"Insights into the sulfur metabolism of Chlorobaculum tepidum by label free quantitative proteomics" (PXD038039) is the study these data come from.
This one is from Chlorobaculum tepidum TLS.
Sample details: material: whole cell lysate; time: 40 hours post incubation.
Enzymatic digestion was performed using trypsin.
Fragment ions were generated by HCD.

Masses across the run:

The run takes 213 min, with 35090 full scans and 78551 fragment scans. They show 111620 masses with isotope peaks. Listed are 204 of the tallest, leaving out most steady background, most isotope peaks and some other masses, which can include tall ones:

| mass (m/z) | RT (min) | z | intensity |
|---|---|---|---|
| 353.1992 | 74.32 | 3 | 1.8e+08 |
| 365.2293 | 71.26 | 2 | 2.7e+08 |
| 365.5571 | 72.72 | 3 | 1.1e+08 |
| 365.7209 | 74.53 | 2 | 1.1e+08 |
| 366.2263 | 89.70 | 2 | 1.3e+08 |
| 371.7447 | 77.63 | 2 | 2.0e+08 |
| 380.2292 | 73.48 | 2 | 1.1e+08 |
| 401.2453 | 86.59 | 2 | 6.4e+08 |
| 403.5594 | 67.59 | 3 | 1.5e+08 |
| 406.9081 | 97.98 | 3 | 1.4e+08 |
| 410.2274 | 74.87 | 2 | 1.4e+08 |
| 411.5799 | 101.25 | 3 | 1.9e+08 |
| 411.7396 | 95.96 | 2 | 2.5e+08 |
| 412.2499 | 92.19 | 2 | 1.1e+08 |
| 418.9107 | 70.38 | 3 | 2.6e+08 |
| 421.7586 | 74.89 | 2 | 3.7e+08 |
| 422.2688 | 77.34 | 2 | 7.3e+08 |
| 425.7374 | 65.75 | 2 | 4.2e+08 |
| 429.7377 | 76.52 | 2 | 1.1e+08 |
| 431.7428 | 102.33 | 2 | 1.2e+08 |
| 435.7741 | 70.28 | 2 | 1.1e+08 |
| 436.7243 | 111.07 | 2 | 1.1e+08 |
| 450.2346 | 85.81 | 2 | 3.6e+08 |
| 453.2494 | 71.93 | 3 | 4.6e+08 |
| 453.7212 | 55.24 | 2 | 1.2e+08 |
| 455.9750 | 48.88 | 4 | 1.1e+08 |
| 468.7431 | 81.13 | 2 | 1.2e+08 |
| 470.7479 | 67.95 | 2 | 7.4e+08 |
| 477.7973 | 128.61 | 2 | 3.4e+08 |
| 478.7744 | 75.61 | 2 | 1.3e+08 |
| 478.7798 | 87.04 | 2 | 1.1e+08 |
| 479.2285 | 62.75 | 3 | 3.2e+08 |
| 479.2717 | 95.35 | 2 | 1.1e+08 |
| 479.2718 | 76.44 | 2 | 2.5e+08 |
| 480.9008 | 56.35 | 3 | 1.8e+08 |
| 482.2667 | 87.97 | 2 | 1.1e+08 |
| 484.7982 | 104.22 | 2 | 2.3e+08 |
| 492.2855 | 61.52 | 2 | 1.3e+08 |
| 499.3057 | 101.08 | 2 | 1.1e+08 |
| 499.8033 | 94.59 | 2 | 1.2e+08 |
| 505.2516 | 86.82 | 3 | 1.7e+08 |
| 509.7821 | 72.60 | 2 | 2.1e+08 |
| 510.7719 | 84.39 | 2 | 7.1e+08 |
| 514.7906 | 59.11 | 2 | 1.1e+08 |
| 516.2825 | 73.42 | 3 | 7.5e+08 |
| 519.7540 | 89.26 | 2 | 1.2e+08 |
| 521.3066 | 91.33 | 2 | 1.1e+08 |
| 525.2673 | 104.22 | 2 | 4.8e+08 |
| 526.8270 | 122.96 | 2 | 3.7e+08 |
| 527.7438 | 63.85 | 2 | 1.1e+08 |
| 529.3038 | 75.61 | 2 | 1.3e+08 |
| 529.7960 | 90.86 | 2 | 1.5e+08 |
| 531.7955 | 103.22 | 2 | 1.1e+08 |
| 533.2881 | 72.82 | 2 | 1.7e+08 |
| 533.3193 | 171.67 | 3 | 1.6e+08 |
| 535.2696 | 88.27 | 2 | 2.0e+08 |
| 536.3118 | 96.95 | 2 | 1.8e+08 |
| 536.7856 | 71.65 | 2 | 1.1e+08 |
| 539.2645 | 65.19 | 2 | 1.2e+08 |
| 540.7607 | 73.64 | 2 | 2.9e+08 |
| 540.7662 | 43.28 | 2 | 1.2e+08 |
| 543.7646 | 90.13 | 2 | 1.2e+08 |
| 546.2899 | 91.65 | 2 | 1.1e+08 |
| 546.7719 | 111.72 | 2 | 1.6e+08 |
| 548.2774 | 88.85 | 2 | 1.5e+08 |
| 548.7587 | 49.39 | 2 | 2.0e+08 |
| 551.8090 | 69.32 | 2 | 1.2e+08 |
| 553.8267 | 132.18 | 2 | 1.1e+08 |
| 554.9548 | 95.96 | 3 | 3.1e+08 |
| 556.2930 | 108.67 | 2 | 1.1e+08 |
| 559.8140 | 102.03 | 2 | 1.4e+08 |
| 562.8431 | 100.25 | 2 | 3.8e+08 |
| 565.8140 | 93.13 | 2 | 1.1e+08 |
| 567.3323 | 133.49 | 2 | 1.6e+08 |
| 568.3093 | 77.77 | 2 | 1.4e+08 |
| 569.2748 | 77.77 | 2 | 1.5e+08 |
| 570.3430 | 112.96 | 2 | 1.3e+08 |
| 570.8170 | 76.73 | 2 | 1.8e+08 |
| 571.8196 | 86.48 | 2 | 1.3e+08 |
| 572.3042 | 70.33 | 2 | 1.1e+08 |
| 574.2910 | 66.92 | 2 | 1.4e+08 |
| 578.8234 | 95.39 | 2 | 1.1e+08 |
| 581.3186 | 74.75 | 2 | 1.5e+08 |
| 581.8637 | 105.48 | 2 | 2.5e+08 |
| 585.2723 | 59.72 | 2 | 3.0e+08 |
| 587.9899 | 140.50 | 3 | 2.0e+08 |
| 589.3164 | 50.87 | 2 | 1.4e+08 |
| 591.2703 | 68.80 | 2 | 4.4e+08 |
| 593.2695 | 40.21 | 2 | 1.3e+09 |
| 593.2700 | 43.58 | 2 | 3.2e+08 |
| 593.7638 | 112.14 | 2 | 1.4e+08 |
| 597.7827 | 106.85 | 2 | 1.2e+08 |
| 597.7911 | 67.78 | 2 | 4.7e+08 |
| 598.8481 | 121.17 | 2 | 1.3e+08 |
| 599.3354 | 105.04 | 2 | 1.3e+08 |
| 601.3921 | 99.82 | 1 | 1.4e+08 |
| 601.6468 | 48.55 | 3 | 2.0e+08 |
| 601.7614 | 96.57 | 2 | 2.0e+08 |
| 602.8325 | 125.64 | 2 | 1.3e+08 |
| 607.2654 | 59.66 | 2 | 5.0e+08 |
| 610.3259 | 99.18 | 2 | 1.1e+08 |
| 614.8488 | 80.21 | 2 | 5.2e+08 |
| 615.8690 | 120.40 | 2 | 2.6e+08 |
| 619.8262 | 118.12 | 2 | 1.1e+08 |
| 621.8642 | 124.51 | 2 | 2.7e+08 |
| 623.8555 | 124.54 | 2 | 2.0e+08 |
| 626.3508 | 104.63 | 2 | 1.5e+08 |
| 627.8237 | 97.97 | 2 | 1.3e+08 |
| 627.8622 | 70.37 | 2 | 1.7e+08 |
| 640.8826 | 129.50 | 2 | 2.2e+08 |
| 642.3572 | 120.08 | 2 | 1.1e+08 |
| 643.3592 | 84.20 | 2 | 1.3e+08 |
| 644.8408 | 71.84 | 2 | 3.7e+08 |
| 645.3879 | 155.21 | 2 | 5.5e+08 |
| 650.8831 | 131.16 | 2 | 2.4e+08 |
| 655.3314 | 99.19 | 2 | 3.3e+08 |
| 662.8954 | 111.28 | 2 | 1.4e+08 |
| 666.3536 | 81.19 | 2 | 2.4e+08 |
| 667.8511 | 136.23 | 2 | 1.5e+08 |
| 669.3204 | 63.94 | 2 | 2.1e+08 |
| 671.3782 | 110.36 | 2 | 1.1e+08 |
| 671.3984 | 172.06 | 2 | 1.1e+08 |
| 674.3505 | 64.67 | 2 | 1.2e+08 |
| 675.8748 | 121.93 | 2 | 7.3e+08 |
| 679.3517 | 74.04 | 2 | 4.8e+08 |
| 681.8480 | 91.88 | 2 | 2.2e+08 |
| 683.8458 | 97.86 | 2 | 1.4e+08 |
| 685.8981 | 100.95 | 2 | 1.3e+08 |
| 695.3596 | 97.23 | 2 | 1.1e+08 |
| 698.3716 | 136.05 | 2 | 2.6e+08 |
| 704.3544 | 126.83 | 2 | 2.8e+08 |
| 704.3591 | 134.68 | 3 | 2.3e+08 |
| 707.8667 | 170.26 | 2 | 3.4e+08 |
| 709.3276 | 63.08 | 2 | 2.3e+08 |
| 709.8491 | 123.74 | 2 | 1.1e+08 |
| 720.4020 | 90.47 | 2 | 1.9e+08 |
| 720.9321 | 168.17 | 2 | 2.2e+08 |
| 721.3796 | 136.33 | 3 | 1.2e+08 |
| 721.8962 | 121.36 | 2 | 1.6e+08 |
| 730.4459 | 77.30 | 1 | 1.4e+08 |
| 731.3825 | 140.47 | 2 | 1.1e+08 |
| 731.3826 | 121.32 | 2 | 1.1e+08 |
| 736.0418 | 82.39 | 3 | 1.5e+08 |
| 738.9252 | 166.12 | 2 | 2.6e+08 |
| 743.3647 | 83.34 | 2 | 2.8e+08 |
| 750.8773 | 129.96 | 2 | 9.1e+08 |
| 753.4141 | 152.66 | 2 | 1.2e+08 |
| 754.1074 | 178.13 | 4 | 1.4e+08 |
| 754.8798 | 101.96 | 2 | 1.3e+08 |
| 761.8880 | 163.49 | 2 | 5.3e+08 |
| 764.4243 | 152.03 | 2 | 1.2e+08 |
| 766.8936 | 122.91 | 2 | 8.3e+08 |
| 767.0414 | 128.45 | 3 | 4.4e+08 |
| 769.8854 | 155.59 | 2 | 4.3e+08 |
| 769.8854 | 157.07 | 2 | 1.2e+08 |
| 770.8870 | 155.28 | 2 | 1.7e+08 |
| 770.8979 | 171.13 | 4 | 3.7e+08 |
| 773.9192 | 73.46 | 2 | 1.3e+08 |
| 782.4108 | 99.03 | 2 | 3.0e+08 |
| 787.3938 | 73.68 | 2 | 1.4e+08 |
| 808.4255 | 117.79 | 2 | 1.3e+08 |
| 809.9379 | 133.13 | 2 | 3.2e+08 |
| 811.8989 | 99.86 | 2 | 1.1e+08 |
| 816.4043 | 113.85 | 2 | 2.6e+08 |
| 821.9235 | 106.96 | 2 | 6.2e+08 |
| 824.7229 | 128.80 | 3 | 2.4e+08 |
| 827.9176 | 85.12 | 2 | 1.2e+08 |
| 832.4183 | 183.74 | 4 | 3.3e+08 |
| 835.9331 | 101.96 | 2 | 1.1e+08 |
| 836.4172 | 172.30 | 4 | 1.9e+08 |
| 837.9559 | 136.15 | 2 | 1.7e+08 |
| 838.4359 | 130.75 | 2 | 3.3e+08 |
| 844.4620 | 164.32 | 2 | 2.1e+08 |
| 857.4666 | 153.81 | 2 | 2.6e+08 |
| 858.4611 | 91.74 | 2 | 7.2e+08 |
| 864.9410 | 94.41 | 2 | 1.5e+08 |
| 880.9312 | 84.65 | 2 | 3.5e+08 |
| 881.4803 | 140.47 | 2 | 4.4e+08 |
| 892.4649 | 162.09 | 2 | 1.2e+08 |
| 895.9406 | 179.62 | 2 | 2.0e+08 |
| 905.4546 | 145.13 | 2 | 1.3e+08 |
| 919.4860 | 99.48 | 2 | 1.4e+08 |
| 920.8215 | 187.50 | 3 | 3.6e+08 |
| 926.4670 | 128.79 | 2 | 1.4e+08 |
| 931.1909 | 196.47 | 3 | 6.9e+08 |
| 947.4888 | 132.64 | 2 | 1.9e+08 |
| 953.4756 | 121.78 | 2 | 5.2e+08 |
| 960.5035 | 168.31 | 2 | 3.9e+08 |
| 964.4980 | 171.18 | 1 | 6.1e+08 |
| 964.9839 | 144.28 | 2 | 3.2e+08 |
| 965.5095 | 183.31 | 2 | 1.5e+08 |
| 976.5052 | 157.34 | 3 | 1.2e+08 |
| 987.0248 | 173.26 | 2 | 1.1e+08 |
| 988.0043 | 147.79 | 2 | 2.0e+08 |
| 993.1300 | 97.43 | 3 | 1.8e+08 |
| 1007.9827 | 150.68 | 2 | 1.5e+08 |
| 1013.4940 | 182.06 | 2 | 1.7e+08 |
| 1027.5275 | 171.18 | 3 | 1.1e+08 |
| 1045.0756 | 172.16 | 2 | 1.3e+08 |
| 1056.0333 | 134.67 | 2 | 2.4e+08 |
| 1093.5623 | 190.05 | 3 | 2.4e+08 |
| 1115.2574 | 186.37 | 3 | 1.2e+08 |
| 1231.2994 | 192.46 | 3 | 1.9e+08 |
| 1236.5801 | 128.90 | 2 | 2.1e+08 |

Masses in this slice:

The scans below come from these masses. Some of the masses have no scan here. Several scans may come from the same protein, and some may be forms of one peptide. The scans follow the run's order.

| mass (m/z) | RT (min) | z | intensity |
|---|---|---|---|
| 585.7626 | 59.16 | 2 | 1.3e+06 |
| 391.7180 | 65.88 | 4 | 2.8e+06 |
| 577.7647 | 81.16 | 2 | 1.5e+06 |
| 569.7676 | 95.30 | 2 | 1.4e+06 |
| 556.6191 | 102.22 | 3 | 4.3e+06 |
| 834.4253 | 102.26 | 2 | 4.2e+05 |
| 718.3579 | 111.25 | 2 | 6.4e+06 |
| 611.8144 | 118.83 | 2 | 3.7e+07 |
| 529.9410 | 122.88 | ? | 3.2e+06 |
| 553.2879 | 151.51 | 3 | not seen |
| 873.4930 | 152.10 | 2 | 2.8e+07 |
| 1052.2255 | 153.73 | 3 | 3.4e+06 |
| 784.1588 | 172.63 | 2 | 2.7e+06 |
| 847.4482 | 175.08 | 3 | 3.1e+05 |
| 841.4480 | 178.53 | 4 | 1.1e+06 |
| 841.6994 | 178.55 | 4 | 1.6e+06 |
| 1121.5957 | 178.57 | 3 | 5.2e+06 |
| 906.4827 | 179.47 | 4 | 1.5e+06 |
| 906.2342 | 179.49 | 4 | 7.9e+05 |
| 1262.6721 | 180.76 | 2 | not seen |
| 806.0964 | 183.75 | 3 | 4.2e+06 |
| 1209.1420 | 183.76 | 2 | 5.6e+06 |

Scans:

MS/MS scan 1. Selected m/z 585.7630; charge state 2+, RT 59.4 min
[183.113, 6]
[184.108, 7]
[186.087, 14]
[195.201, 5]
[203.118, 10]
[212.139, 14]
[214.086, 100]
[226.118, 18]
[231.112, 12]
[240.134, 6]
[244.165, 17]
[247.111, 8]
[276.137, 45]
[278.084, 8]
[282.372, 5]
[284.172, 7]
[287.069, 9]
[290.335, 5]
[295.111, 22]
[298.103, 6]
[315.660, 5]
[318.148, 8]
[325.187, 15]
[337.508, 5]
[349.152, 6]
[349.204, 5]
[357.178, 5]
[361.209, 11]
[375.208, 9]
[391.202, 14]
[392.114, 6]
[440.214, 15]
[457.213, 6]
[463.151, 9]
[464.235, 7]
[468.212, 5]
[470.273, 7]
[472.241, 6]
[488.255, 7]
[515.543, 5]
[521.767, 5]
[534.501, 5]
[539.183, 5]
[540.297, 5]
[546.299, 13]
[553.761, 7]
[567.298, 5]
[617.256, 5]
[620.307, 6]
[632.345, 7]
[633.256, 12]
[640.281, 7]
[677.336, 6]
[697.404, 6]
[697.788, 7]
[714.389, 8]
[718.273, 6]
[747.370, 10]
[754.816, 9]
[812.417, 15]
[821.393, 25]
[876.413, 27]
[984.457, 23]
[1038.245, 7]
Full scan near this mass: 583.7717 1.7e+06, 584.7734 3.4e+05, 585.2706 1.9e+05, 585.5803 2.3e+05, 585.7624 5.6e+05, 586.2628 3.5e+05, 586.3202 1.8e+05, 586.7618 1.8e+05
Ion assignments: 244.165 y2, 391.202 y3, 632.345 y6, 747.370 y7, 876.413 y8, 295.111 b2, 539.183 b4, 812.417 y8-64, 231.112 b2-64, 617.256 b6-64, 553.761 prec-64^2
Likeliest peptide: FM(ox)EDAAVM(ox)KP 90%
Looks chimeric with: NAYGSMGGGSLR (2+), giving 186.087 b2, 349.152 b3, 546.299 y6, 677.336 y7, 821.393 y9, 984.457 y10

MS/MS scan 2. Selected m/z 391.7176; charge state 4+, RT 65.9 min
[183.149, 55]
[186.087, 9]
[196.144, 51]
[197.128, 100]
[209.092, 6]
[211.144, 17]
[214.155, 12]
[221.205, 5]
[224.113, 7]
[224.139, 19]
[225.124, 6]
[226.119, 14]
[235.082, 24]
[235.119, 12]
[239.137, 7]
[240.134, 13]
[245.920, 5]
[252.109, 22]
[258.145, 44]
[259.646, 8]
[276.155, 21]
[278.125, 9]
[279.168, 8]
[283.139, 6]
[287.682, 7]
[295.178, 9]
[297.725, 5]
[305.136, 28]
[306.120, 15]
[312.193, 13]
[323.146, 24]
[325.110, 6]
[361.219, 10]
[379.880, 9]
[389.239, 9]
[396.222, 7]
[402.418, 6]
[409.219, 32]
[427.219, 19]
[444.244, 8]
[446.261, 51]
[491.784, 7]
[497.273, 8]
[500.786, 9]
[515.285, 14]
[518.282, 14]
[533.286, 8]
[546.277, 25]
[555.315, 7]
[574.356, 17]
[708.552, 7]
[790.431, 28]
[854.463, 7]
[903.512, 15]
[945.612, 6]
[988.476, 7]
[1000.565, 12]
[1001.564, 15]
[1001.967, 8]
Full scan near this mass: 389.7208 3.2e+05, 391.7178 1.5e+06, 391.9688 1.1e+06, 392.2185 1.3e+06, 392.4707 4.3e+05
Ion assignments: 276.155 y2, 389.239 y3, 446.261 y4, 574.356 y5, 287.682 y5^2, 790.431 y7, 903.512 y8, 1000.565 y9, 500.786 y9^2, 379.880 y10^3, 258.145 y2-18, 279.168 y5-17^2, 491.784 y9-18^2, 224.139 b2-18, 225.124 b2-17, 295.178 b3-18, 409.219 b4-18, 546.277 b5-18, 214.155 a2, 312.193 internal PLT, 323.146 internal ANH, 427.219 internal PLTD, 555.315 internal PLTDK
Likeliest peptide: QLANHPLTDKGLEK 99%

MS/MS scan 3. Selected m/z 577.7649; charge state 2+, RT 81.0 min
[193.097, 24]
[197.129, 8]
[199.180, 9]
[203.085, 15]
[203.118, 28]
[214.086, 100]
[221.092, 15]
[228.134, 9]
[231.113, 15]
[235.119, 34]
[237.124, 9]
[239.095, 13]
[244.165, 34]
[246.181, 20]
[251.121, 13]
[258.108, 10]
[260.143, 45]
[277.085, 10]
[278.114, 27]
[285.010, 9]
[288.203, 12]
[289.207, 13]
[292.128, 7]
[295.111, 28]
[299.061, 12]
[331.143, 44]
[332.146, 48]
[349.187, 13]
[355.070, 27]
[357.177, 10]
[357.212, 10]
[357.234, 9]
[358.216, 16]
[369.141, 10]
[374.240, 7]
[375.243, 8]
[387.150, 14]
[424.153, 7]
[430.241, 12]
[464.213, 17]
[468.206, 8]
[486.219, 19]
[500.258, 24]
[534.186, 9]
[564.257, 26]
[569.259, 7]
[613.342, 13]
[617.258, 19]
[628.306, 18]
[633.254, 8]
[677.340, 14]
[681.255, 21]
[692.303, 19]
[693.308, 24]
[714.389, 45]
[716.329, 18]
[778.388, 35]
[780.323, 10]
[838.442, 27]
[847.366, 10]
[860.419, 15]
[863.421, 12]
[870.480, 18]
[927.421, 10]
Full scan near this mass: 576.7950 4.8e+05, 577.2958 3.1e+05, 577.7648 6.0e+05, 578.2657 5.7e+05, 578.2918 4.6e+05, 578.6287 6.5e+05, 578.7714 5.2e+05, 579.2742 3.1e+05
Relative to scan 1, this peptide measures about 16.00 Da lighter. The peaks in common include scan 1's b2 and y2. Shifted by that mass: scan 1's y8 to 860.419.
Ion assignments: 244.165 y2, 860.419 y8, 295.111 b2, 424.153 b3, 681.255 b6, 780.323 b7, 231.113 b2-64, 617.258 b6-64, 716.329 b7-64, 847.366 b8-64
Likeliest peptide: FM(ox)EDAAVMKP 90%

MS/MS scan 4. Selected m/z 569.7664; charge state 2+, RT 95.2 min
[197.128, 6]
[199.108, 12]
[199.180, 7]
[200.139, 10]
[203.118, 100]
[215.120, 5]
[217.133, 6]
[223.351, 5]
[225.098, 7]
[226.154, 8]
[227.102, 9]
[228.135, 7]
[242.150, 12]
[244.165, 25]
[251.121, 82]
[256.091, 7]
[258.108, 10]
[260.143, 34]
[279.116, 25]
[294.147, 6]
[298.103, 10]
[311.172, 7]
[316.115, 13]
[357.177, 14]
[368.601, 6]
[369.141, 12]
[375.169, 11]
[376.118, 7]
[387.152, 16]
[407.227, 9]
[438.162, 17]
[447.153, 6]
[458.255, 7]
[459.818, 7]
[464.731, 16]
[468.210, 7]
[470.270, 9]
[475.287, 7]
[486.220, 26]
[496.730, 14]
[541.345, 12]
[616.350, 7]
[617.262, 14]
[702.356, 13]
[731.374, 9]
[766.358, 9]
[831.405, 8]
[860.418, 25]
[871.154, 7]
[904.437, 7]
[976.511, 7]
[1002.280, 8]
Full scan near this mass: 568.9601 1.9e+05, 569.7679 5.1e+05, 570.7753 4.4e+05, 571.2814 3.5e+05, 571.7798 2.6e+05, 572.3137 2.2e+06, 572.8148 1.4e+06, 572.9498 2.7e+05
Against scan 3, the neutral mass is about 16.00 Da lighter. Shared peaks include that scan's y2 and y8. Shifted by that mass: scan 3's b2 to 279.116.
Ion assignments: 244.165 y2, 616.350 y6, 731.374 y7, 860.418 y8, 279.116 b2, 226.154 y2-18, 251.121 a2, 242.150 internal AAV, 258.108 internal DAA, 298.103 internal EDA-18, 316.115 internal EDA, 357.177 internal DAAV, 376.118 internal MED, 387.152 internal EDAA, 447.153 internal MEDA
Likeliest peptide: FMEDAAVMKP 90%

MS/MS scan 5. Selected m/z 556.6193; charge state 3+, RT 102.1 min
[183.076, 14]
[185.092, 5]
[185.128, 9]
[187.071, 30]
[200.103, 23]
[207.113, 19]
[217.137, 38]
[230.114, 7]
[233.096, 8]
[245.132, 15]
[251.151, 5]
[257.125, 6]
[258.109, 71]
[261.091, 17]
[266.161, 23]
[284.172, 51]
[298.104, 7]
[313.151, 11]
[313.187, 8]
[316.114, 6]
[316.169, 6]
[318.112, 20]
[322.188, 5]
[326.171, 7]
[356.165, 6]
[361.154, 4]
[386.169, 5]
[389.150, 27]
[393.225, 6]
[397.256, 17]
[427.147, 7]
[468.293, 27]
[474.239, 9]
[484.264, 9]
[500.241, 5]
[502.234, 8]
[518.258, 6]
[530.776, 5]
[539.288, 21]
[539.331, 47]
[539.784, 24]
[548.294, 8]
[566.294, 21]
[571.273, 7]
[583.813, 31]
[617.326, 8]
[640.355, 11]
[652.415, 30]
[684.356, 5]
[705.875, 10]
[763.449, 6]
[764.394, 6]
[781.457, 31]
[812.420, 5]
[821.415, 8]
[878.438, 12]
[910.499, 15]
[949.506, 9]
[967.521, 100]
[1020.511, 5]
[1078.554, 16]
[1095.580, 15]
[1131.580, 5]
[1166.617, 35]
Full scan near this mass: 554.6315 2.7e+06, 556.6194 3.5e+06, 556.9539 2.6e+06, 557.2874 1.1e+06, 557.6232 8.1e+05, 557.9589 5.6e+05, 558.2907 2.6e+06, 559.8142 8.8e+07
Ion assignments: 284.172 y2, 397.256 y3, 468.293 y4, 539.331 y5, 652.415 y6, 781.457 y7, 910.499 y8, 967.521 y9, 484.264 y9^2, 1095.580 y10, 548.294 y10^2, 1166.617 y11, 583.813 y11^2, 640.355 y12^2, 705.875 y13^2, 258.109 b3, 389.150 b4, 502.234 b5, 266.161 y2-18, 763.449 y7-18, 949.506 y9-18, 1078.554 y10-17, 539.288 y10-18^2, 539.784 y10-17^2, 230.114 a3, 361.154 a4, 474.239 a5, 185.128 internal IA, 187.071 internal GE, 200.103 internal AQ, 217.137 internal MI-28, 233.096 internal EM-28, 245.132 internal MI, 251.151 internal IH, 257.125 internal AQG, 261.091 internal EM, 298.104 internal GEE-18, 313.187 internal IAQ, 316.114 internal GEE, 316.169 internal MIA, 318.112 internal GEM, 322.188 internal AIH, 386.169 internal AQGE, 393.225 internal AAIH
Likeliest peptide: AGEMIAQGEELAAIHK 99%

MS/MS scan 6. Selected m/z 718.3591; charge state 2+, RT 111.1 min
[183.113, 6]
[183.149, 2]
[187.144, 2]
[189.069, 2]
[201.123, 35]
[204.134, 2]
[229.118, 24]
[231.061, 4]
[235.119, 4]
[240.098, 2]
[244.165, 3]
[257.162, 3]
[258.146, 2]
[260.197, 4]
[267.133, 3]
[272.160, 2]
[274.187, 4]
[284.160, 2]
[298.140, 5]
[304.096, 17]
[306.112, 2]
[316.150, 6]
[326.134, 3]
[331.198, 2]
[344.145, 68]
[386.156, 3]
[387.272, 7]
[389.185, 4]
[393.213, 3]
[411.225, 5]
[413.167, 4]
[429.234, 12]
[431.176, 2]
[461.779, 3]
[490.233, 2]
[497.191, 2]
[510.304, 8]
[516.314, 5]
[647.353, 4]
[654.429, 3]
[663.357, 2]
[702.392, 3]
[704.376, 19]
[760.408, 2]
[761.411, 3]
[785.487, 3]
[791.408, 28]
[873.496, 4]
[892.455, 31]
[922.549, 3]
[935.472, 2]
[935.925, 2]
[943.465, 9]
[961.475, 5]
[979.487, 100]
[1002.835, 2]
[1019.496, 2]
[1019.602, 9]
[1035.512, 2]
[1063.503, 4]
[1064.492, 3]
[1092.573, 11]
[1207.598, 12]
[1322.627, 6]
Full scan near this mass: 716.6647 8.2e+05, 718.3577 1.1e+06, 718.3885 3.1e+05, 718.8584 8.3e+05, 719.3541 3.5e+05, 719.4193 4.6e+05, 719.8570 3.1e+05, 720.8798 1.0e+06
Ion assignments: 274.187 y2, 387.272 y3, 516.314 y4, 647.353 y5, 704.376 y6, 791.408 y7, 892.455 y8, 979.487 y9, 1092.573 y10, 1207.598 y11, 1322.627 y12, 229.118 b2, 344.145 b3, 257.162 y2-17, 961.475 y9-18, 326.134 b3-18, 201.123 a2, 316.150 a3, 189.069 internal GM, 231.061 internal DD, 431.176 internal DDIS
Likeliest peptide: LDDISTSGMELVR 99%

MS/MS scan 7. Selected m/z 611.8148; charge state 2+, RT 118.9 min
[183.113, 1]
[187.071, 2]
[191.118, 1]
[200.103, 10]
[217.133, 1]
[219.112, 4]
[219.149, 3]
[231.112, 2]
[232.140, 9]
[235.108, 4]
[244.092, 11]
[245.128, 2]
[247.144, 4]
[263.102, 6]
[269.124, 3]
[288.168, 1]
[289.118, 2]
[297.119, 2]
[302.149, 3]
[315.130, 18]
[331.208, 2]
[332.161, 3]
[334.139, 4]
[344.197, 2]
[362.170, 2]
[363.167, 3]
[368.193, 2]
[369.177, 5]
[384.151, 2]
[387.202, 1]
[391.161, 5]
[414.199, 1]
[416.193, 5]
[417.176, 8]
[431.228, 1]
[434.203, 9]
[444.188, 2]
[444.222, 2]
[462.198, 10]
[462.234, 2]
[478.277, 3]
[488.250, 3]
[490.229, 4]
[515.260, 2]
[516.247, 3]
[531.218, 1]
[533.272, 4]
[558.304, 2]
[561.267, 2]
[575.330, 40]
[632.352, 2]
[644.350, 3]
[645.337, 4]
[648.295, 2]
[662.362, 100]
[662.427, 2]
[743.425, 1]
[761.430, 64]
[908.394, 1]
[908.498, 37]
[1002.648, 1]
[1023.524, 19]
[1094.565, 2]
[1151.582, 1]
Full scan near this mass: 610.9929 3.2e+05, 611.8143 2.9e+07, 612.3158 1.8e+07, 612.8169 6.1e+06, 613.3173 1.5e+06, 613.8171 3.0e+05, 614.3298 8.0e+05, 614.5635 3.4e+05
Ion assignments: 232.140 y2, 331.208 y3, 478.277 y4, 575.330 y5, 662.362 y6, 761.430 y7, 908.498 y8, 1023.524 y9, 1094.565 y10, 1151.582 y11, 200.103 b3, 315.130 b4, 462.198 b5, 561.267 b6, 648.295 b7, 558.304 y5-17, 644.350 y6-18, 645.337 y6-17, 743.425 y7-18, 297.119 b4-18, 444.188 b5-18, 434.203 a5, 533.272 a6, 187.071 internal AD, 217.133 internal PF-28, 219.149 internal FV-28, 235.108 internal DF-28, 244.092 internal GAD, 245.128 internal PF, 247.144 internal FV, 263.102 internal DF, 332.161 internal SPF, 334.139 internal ADF, 344.197 internal PFV, 362.170 internal DFV, 391.161 internal GADF, 431.228 internal FVSP
Likeliest peptide: AGADFVSPFVGR 99%

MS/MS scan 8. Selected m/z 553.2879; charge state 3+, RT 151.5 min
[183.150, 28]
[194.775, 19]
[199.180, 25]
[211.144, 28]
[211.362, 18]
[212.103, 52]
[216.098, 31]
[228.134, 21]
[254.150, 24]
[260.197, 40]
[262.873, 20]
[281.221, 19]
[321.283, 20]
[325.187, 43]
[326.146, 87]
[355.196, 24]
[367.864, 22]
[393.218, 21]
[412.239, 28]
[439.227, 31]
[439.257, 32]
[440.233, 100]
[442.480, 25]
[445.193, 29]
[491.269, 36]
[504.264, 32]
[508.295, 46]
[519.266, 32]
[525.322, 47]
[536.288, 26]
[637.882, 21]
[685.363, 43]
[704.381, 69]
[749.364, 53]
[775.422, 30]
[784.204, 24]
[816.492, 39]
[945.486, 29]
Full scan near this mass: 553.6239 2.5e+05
Ion assignments: 260.197 y2, 504.264 y4, 704.381 y6, 775.422 y7
Likeliest peptide: MKFFIDTASLDEIK 80%

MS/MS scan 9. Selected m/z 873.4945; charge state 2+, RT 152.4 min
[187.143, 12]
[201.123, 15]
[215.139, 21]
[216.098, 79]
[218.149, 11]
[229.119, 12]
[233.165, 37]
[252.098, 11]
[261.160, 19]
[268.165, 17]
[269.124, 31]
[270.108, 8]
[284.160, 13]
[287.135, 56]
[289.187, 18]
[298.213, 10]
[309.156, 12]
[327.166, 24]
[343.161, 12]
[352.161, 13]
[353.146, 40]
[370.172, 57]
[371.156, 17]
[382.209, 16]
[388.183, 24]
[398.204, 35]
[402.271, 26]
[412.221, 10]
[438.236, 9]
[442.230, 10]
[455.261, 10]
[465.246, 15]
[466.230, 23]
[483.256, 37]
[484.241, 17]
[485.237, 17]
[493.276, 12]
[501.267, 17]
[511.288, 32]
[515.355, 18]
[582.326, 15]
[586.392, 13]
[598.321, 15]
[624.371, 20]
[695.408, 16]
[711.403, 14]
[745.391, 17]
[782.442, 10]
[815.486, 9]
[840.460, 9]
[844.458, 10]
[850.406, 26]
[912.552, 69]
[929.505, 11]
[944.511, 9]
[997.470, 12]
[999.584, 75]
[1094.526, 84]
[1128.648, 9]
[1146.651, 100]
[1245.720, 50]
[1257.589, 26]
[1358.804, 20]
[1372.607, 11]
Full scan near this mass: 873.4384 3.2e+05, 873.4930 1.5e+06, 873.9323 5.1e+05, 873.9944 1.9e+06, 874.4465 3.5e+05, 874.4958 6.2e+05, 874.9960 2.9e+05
Ion assignments: 218.149 y2, 289.187 y3, 402.271 y4, 515.355 y5, 586.392 y6, 912.552 y9, 999.584 y10, 1146.651 y11, 1245.720 y12, 1358.804 y13, 216.098 b2, 287.135 b3, 388.183 b4, 501.267 b5, 201.123 y2-17, 1128.648 y11-18, 269.124 b3-18, 270.108 b3-17, 370.172 b4-18, 371.156 b4-17, 483.256 b5-18, 484.241 b5-17, 582.326 b6-18, 187.143 internal TL-28, 215.139 internal TL, 298.213 internal ALL, 309.156 internal PTQ-18, 327.166 internal PTQ, 398.204 internal PTQA, 511.288 internal PTQAL, 624.371 internal PTQALL
Likeliest peptide: TNATLVFSPTQALLAAK 99%
Looks chimeric with: FLLDYPFPENTAYR (2+), giving 261.160 b2, 850.406 y7, 997.470 y8, 1094.526 y9, 1257.589 y10, 1372.607 y11

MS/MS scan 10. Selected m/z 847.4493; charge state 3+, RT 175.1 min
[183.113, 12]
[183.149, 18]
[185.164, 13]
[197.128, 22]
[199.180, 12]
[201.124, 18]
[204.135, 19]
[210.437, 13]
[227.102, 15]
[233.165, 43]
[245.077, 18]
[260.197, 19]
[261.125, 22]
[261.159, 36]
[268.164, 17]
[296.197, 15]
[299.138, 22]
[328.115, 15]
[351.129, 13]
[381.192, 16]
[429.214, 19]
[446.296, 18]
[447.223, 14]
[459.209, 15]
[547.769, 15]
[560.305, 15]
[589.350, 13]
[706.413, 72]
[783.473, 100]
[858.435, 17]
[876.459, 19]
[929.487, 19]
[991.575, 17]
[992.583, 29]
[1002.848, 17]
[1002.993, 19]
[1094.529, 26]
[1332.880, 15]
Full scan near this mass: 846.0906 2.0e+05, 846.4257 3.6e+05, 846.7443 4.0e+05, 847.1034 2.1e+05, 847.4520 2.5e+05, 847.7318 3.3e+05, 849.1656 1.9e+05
Ion assignments: 260.197 y2, 446.296 y4, 706.413 y6, 991.575 y9, 876.459 b8, 1094.529 b10, 547.769 b10^2, 929.487 b9-18, 447.223 internal PYSV, 560.305 internal PYSVI
Likeliest peptide: NPLHVVESAM(ox)VGADIATIPYSVIK 90%

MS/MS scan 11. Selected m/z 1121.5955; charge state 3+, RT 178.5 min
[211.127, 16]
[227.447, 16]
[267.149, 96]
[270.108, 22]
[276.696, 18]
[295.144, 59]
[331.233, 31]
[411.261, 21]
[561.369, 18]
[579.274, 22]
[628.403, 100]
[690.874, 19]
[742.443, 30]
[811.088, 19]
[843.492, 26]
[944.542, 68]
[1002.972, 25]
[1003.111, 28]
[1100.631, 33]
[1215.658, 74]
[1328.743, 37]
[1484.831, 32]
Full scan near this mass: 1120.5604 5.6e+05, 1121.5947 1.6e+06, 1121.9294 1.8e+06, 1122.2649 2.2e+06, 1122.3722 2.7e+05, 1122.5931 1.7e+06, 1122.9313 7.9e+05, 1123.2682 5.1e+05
Ion assignments: 331.233 y3, 628.403 y6, 742.443 y7, 843.492 y8, 944.542 y9, 1100.631 y11, 1215.658 y12, 1328.743 y13, 1484.831 y15, 295.144 b2, 267.149 a2, 411.261 internal PSLI
Likeliest peptide: FFIDTASLDEIKAANELGVLDGVTTNPSLIAK 90%

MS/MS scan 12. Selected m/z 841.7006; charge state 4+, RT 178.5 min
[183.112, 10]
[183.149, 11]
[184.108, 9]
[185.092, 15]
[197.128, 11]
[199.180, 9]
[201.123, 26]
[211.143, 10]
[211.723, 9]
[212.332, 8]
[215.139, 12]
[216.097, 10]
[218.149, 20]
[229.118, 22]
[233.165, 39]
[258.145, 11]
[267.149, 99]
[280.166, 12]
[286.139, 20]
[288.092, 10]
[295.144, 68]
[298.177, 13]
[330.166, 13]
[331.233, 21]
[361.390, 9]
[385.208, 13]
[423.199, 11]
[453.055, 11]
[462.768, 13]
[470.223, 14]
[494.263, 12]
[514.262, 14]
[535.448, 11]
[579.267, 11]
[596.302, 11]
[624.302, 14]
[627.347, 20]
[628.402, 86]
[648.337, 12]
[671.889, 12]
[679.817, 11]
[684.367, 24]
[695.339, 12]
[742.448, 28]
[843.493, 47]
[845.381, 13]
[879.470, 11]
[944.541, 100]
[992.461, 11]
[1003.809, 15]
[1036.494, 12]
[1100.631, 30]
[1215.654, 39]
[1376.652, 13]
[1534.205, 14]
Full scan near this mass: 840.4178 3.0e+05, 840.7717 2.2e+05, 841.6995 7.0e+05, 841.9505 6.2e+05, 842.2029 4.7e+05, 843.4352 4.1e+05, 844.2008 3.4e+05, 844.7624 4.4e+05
Ion assignments: 218.149 y2, 331.233 y3, 628.402 y6, 742.448 y7, 843.493 y8, 944.541 y9, 1100.631 y11, 1215.654 y12, 295.144 b2, 624.302 b5, 695.339 b6, 201.123 y2-17, 267.149 a2, 185.092 internal PS, 216.097 internal TN, 229.118 internal ID, 258.145 internal GVT, 280.166 internal PSL-18, 286.139 internal LDG, 298.177 internal PSL, 330.166 internal IDT, 385.208 internal GVLD
Likeliest peptide: FFIDTASLDEIKAANELGVLDGVTTNPSLIAK at M+1 90%

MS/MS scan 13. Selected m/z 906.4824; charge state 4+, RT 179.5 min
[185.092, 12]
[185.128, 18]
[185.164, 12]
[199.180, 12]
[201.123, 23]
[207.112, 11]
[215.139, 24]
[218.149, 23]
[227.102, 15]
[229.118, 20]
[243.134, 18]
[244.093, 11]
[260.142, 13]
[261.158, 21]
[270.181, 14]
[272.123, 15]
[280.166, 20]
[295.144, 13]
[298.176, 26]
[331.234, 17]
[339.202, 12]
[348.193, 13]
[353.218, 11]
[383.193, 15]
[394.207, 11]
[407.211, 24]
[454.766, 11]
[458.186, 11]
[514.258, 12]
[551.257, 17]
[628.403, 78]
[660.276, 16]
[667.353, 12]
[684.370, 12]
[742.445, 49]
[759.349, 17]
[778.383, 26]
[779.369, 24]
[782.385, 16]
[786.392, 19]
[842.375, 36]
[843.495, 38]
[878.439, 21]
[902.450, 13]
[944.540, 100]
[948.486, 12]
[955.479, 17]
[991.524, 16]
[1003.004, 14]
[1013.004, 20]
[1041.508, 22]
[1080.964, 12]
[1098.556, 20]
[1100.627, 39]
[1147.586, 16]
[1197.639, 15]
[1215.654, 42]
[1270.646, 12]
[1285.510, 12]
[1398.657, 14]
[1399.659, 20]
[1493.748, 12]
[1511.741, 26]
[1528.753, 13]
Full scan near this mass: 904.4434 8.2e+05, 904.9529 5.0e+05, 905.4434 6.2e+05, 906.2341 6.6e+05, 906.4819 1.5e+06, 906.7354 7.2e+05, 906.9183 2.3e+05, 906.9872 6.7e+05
Ion assignments: 218.149 y2, 331.234 y3, 628.403 y6, 742.445 y7, 843.495 y8, 944.540 y9, 1100.627 y11, 1215.654 y12, 260.142 b2, 407.211 b3, 782.385 b6, 1041.508 b9, 1398.657 b12, 1511.741 b13, 948.486 b17^2, 1013.004 b18^2, 1147.586 b21^2, 201.123 y2-17, 1197.639 y12-18, 1493.748 b13-18, 185.092 internal PS, 185.128 internal IA, 215.139 internal EI-28, 229.118 internal ID, 243.134 internal EI, 244.093 internal NE, 261.158 internal FI, 270.181 internal LGV, 272.123 internal DGV, 280.166 internal PSL-18, 295.144 internal FF, 298.176 internal PSL, 1399.659 b12+i
Likeliest peptide: MKFFIDTASLDEIKAANELGVLDGVTTNPSLIAK at M+1 99%

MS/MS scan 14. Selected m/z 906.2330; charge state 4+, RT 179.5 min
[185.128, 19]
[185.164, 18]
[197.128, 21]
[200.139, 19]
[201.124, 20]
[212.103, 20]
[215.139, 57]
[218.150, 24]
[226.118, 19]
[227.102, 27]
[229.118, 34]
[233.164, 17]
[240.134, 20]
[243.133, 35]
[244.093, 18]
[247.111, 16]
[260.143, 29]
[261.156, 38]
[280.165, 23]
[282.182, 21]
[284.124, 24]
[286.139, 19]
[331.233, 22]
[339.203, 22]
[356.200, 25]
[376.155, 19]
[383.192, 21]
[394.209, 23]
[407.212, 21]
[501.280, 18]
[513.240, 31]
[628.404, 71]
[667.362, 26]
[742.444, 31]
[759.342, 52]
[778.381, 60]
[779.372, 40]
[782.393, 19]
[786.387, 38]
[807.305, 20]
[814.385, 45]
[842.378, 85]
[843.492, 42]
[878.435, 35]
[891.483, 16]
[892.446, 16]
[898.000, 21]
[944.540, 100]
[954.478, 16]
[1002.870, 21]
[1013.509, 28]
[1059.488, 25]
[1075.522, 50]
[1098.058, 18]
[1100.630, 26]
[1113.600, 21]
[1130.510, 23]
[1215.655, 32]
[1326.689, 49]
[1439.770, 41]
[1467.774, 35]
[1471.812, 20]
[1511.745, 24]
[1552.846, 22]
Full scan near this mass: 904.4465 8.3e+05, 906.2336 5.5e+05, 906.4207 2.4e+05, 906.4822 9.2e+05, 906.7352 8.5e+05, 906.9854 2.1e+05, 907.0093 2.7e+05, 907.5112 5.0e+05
Against scan 11, the neutral mass is about 259.14 Da heavier. Shared peaks include that scan's y3, y6, y7, y8, y9, y11 and y12.
Ion assignments: 218.150 y2, 331.233 y3, 628.404 y6, 742.444 y7, 843.492 y8, 944.540 y9, 1100.630 y11, 1215.655 y12, 260.143 b2, 407.212 b3, 667.362 b5, 782.393 b6, 954.478 b8, 1511.745 b13, 1098.058 b20^2, 200.139 y2-18, 201.124 y2-17, 286.139 internal LDG
Likeliest peptide: MKFFIDTASLDEIKAANELGVLDGVTTNPSLIAK 90%

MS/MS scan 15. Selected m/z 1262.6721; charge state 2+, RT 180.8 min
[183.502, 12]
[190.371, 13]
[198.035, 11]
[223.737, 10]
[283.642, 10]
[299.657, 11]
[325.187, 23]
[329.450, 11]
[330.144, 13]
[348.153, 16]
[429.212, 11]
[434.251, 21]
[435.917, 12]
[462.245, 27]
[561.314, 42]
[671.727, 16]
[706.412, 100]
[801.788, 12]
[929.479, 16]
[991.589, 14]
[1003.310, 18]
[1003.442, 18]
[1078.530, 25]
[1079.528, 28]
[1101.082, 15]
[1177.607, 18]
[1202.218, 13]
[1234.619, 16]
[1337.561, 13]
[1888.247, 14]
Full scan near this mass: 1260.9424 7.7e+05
Against scan 10, the neutral mass is about 16.00 Da lighter. The peaks in common include that scan's y6 and y9. Shifted by that mass: scan 10's b10 to 1078.530.
Ion assignments: 706.412 y6, 991.589 y9, 325.187 b3, 462.245 b4, 561.314 b5, 1078.530 b10, 1177.607 b11, 1234.619 b12, 929.479 b9-18, 434.251 a4, 330.144 internal PYS-18, 348.153 internal PYS, 1079.528 b10+i
Likeliest peptide: NPLHVVESAMVGADIATIPYSVIK 90%

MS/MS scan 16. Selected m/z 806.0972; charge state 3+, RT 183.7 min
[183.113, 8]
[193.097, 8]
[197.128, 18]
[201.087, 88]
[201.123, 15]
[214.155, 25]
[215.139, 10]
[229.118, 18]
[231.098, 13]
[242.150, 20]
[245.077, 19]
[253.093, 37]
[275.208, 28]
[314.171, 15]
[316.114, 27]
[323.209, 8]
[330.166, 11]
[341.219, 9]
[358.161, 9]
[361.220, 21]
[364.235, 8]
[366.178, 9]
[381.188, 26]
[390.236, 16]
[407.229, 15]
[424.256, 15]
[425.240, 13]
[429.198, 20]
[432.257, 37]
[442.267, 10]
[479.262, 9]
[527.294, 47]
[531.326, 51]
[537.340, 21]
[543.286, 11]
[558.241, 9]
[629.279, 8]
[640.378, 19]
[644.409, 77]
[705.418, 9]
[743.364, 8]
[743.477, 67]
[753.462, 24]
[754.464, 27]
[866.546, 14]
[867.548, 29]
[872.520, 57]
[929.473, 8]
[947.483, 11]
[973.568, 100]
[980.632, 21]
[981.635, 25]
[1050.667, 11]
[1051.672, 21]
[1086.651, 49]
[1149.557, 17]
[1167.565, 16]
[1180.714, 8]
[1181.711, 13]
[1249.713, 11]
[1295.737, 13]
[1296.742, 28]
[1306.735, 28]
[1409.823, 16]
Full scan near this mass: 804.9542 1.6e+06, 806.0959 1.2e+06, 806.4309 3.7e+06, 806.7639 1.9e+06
Ion assignments: 361.220 y3, 432.257 y4, 531.326 y5, 644.409 y6, 743.477 y7, 872.520 y8, 973.568 y9, 1086.651 y10, 1249.713 y11, 1306.735 y12, 242.150 b2, 341.219 b3, 442.267 b4, 947.483 b8, 1167.565 b10, 323.209 b3-18, 424.256 b4-18, 425.240 b4-17, 537.340 b5-18, 929.473 b8-18, 1149.557 b10-18, 214.155 a2, 183.113 internal VT-18, 197.128 internal TI-18, 201.123 internal VT, 215.139 internal TI, 229.118 internal EV, 231.098 internal TE, 330.166 internal TEV
Likeliest peptide: QIVTIYDNYGYLTEVIVASVR 99%

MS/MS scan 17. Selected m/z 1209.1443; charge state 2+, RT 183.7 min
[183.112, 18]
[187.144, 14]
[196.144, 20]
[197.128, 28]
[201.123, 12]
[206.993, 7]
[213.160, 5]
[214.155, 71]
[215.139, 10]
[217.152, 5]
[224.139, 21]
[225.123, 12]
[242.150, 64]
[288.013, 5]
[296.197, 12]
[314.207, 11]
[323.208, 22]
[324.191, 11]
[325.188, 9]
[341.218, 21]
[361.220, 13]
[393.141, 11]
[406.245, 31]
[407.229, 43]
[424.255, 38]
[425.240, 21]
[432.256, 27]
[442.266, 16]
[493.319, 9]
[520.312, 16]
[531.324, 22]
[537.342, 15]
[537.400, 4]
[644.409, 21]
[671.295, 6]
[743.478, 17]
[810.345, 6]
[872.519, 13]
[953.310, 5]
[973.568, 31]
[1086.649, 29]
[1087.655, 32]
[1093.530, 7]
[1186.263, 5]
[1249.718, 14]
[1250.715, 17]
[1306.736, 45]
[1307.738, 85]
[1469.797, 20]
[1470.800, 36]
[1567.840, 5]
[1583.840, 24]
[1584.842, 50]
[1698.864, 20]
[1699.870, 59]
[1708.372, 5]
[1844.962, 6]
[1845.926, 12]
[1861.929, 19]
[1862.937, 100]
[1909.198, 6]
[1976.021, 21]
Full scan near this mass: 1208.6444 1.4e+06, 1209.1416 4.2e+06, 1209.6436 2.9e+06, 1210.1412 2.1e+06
Ion assignments: 361.220 y3, 432.256 y4, 531.324 y5, 644.409 y6, 743.478 y7, 872.519 y8, 973.568 y9, 1086.649 y10, 1249.718 y11, 1306.736 y12, 1469.797 y13, 1583.840 y14, 1698.864 y15, 1861.929 y16, 242.150 b2, 341.218 b3, 442.266 b4, 224.139 b2-18, 225.123 b2-17, 323.208 b3-18, 324.191 b3-17, 424.255 b4-18, 425.240 b4-17, 537.342 b5-18, 214.155 a2, 183.112 internal VT-18, 187.144 internal TI-28, 197.128 internal TI-18, 201.123 internal VT, 213.160 internal IV, 215.139 internal TI, 296.197 internal IVT-18, 314.207 internal IVT, 393.141 internal YDN, 1087.655 y10+i, 1250.715 y11+i, 1307.738 y12+i, 1470.800 y13+i, 1584.842 y14+i, 1699.870 y15+i, 1862.937 y16+i
Likeliest peptide: QIVTIYDNYGYLTEVIVASVR at M+1 99%

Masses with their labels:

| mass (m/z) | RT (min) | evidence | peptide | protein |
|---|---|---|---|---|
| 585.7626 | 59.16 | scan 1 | FM(ox)EDAAVM(ox)KP | tal |
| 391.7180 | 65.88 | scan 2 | QLANHPLTDKGLEK | tal |
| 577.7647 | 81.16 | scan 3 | FM(ox)EDAAVMKP | tal |
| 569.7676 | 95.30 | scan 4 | FMEDAAVMKP | tal |
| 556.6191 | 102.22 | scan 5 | AGEMIAQGEELAAIHK | tal |
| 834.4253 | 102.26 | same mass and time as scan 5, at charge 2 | AGEMIAQGEELAAIHK | tal |
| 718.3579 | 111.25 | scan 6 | LDDISTSGMELVR | tal |
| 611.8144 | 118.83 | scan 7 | AGADFVSPFVGR | tal |
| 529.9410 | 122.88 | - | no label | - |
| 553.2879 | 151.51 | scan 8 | MKFFIDTASLDEIK (uncertain) | tal, if the peptide is right |
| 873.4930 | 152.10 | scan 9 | TNATLVFSPTQALLAAK | tal |
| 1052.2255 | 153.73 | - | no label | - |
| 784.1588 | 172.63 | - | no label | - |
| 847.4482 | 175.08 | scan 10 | NPLHVVESAM(ox)VGADIATIPYSVIK | tal |
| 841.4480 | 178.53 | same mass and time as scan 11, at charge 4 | FFIDTASLDEIKAANELGVLDGVTTNPSLIAK | tal |
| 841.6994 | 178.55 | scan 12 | FFIDTASLDEIKAANELGVLDGVTTNPSLIAK at M+1 | tal |
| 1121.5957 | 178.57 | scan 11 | FFIDTASLDEIKAANELGVLDGVTTNPSLIAK | tal |
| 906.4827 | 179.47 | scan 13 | MKFFIDTASLDEIKAANELGVLDGVTTNPSLIAK at M+1 | tal |
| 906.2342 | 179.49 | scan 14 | MKFFIDTASLDEIKAANELGVLDGVTTNPSLIAK | tal |
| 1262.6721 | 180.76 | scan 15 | NPLHVVESAMVGADIATIPYSVIK | tal |
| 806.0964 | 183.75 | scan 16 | QIVTIYDNYGYLTEVIVASVR | tal |
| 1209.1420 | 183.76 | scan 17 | QIVTIYDNYGYLTEVIVASVR at M+1 | tal |

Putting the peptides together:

- Scans 1, 2, 3, 4, 5, 6, 7, 9, 10, 11, 12, 13, 14, 15, 16 and 17: 10 peptides of Probable transaldolase (tal, Q8KGF8). These scans cover residues 1-34, 71-86 and 112-222 of its 222 residues. Scan 8 may belong here too.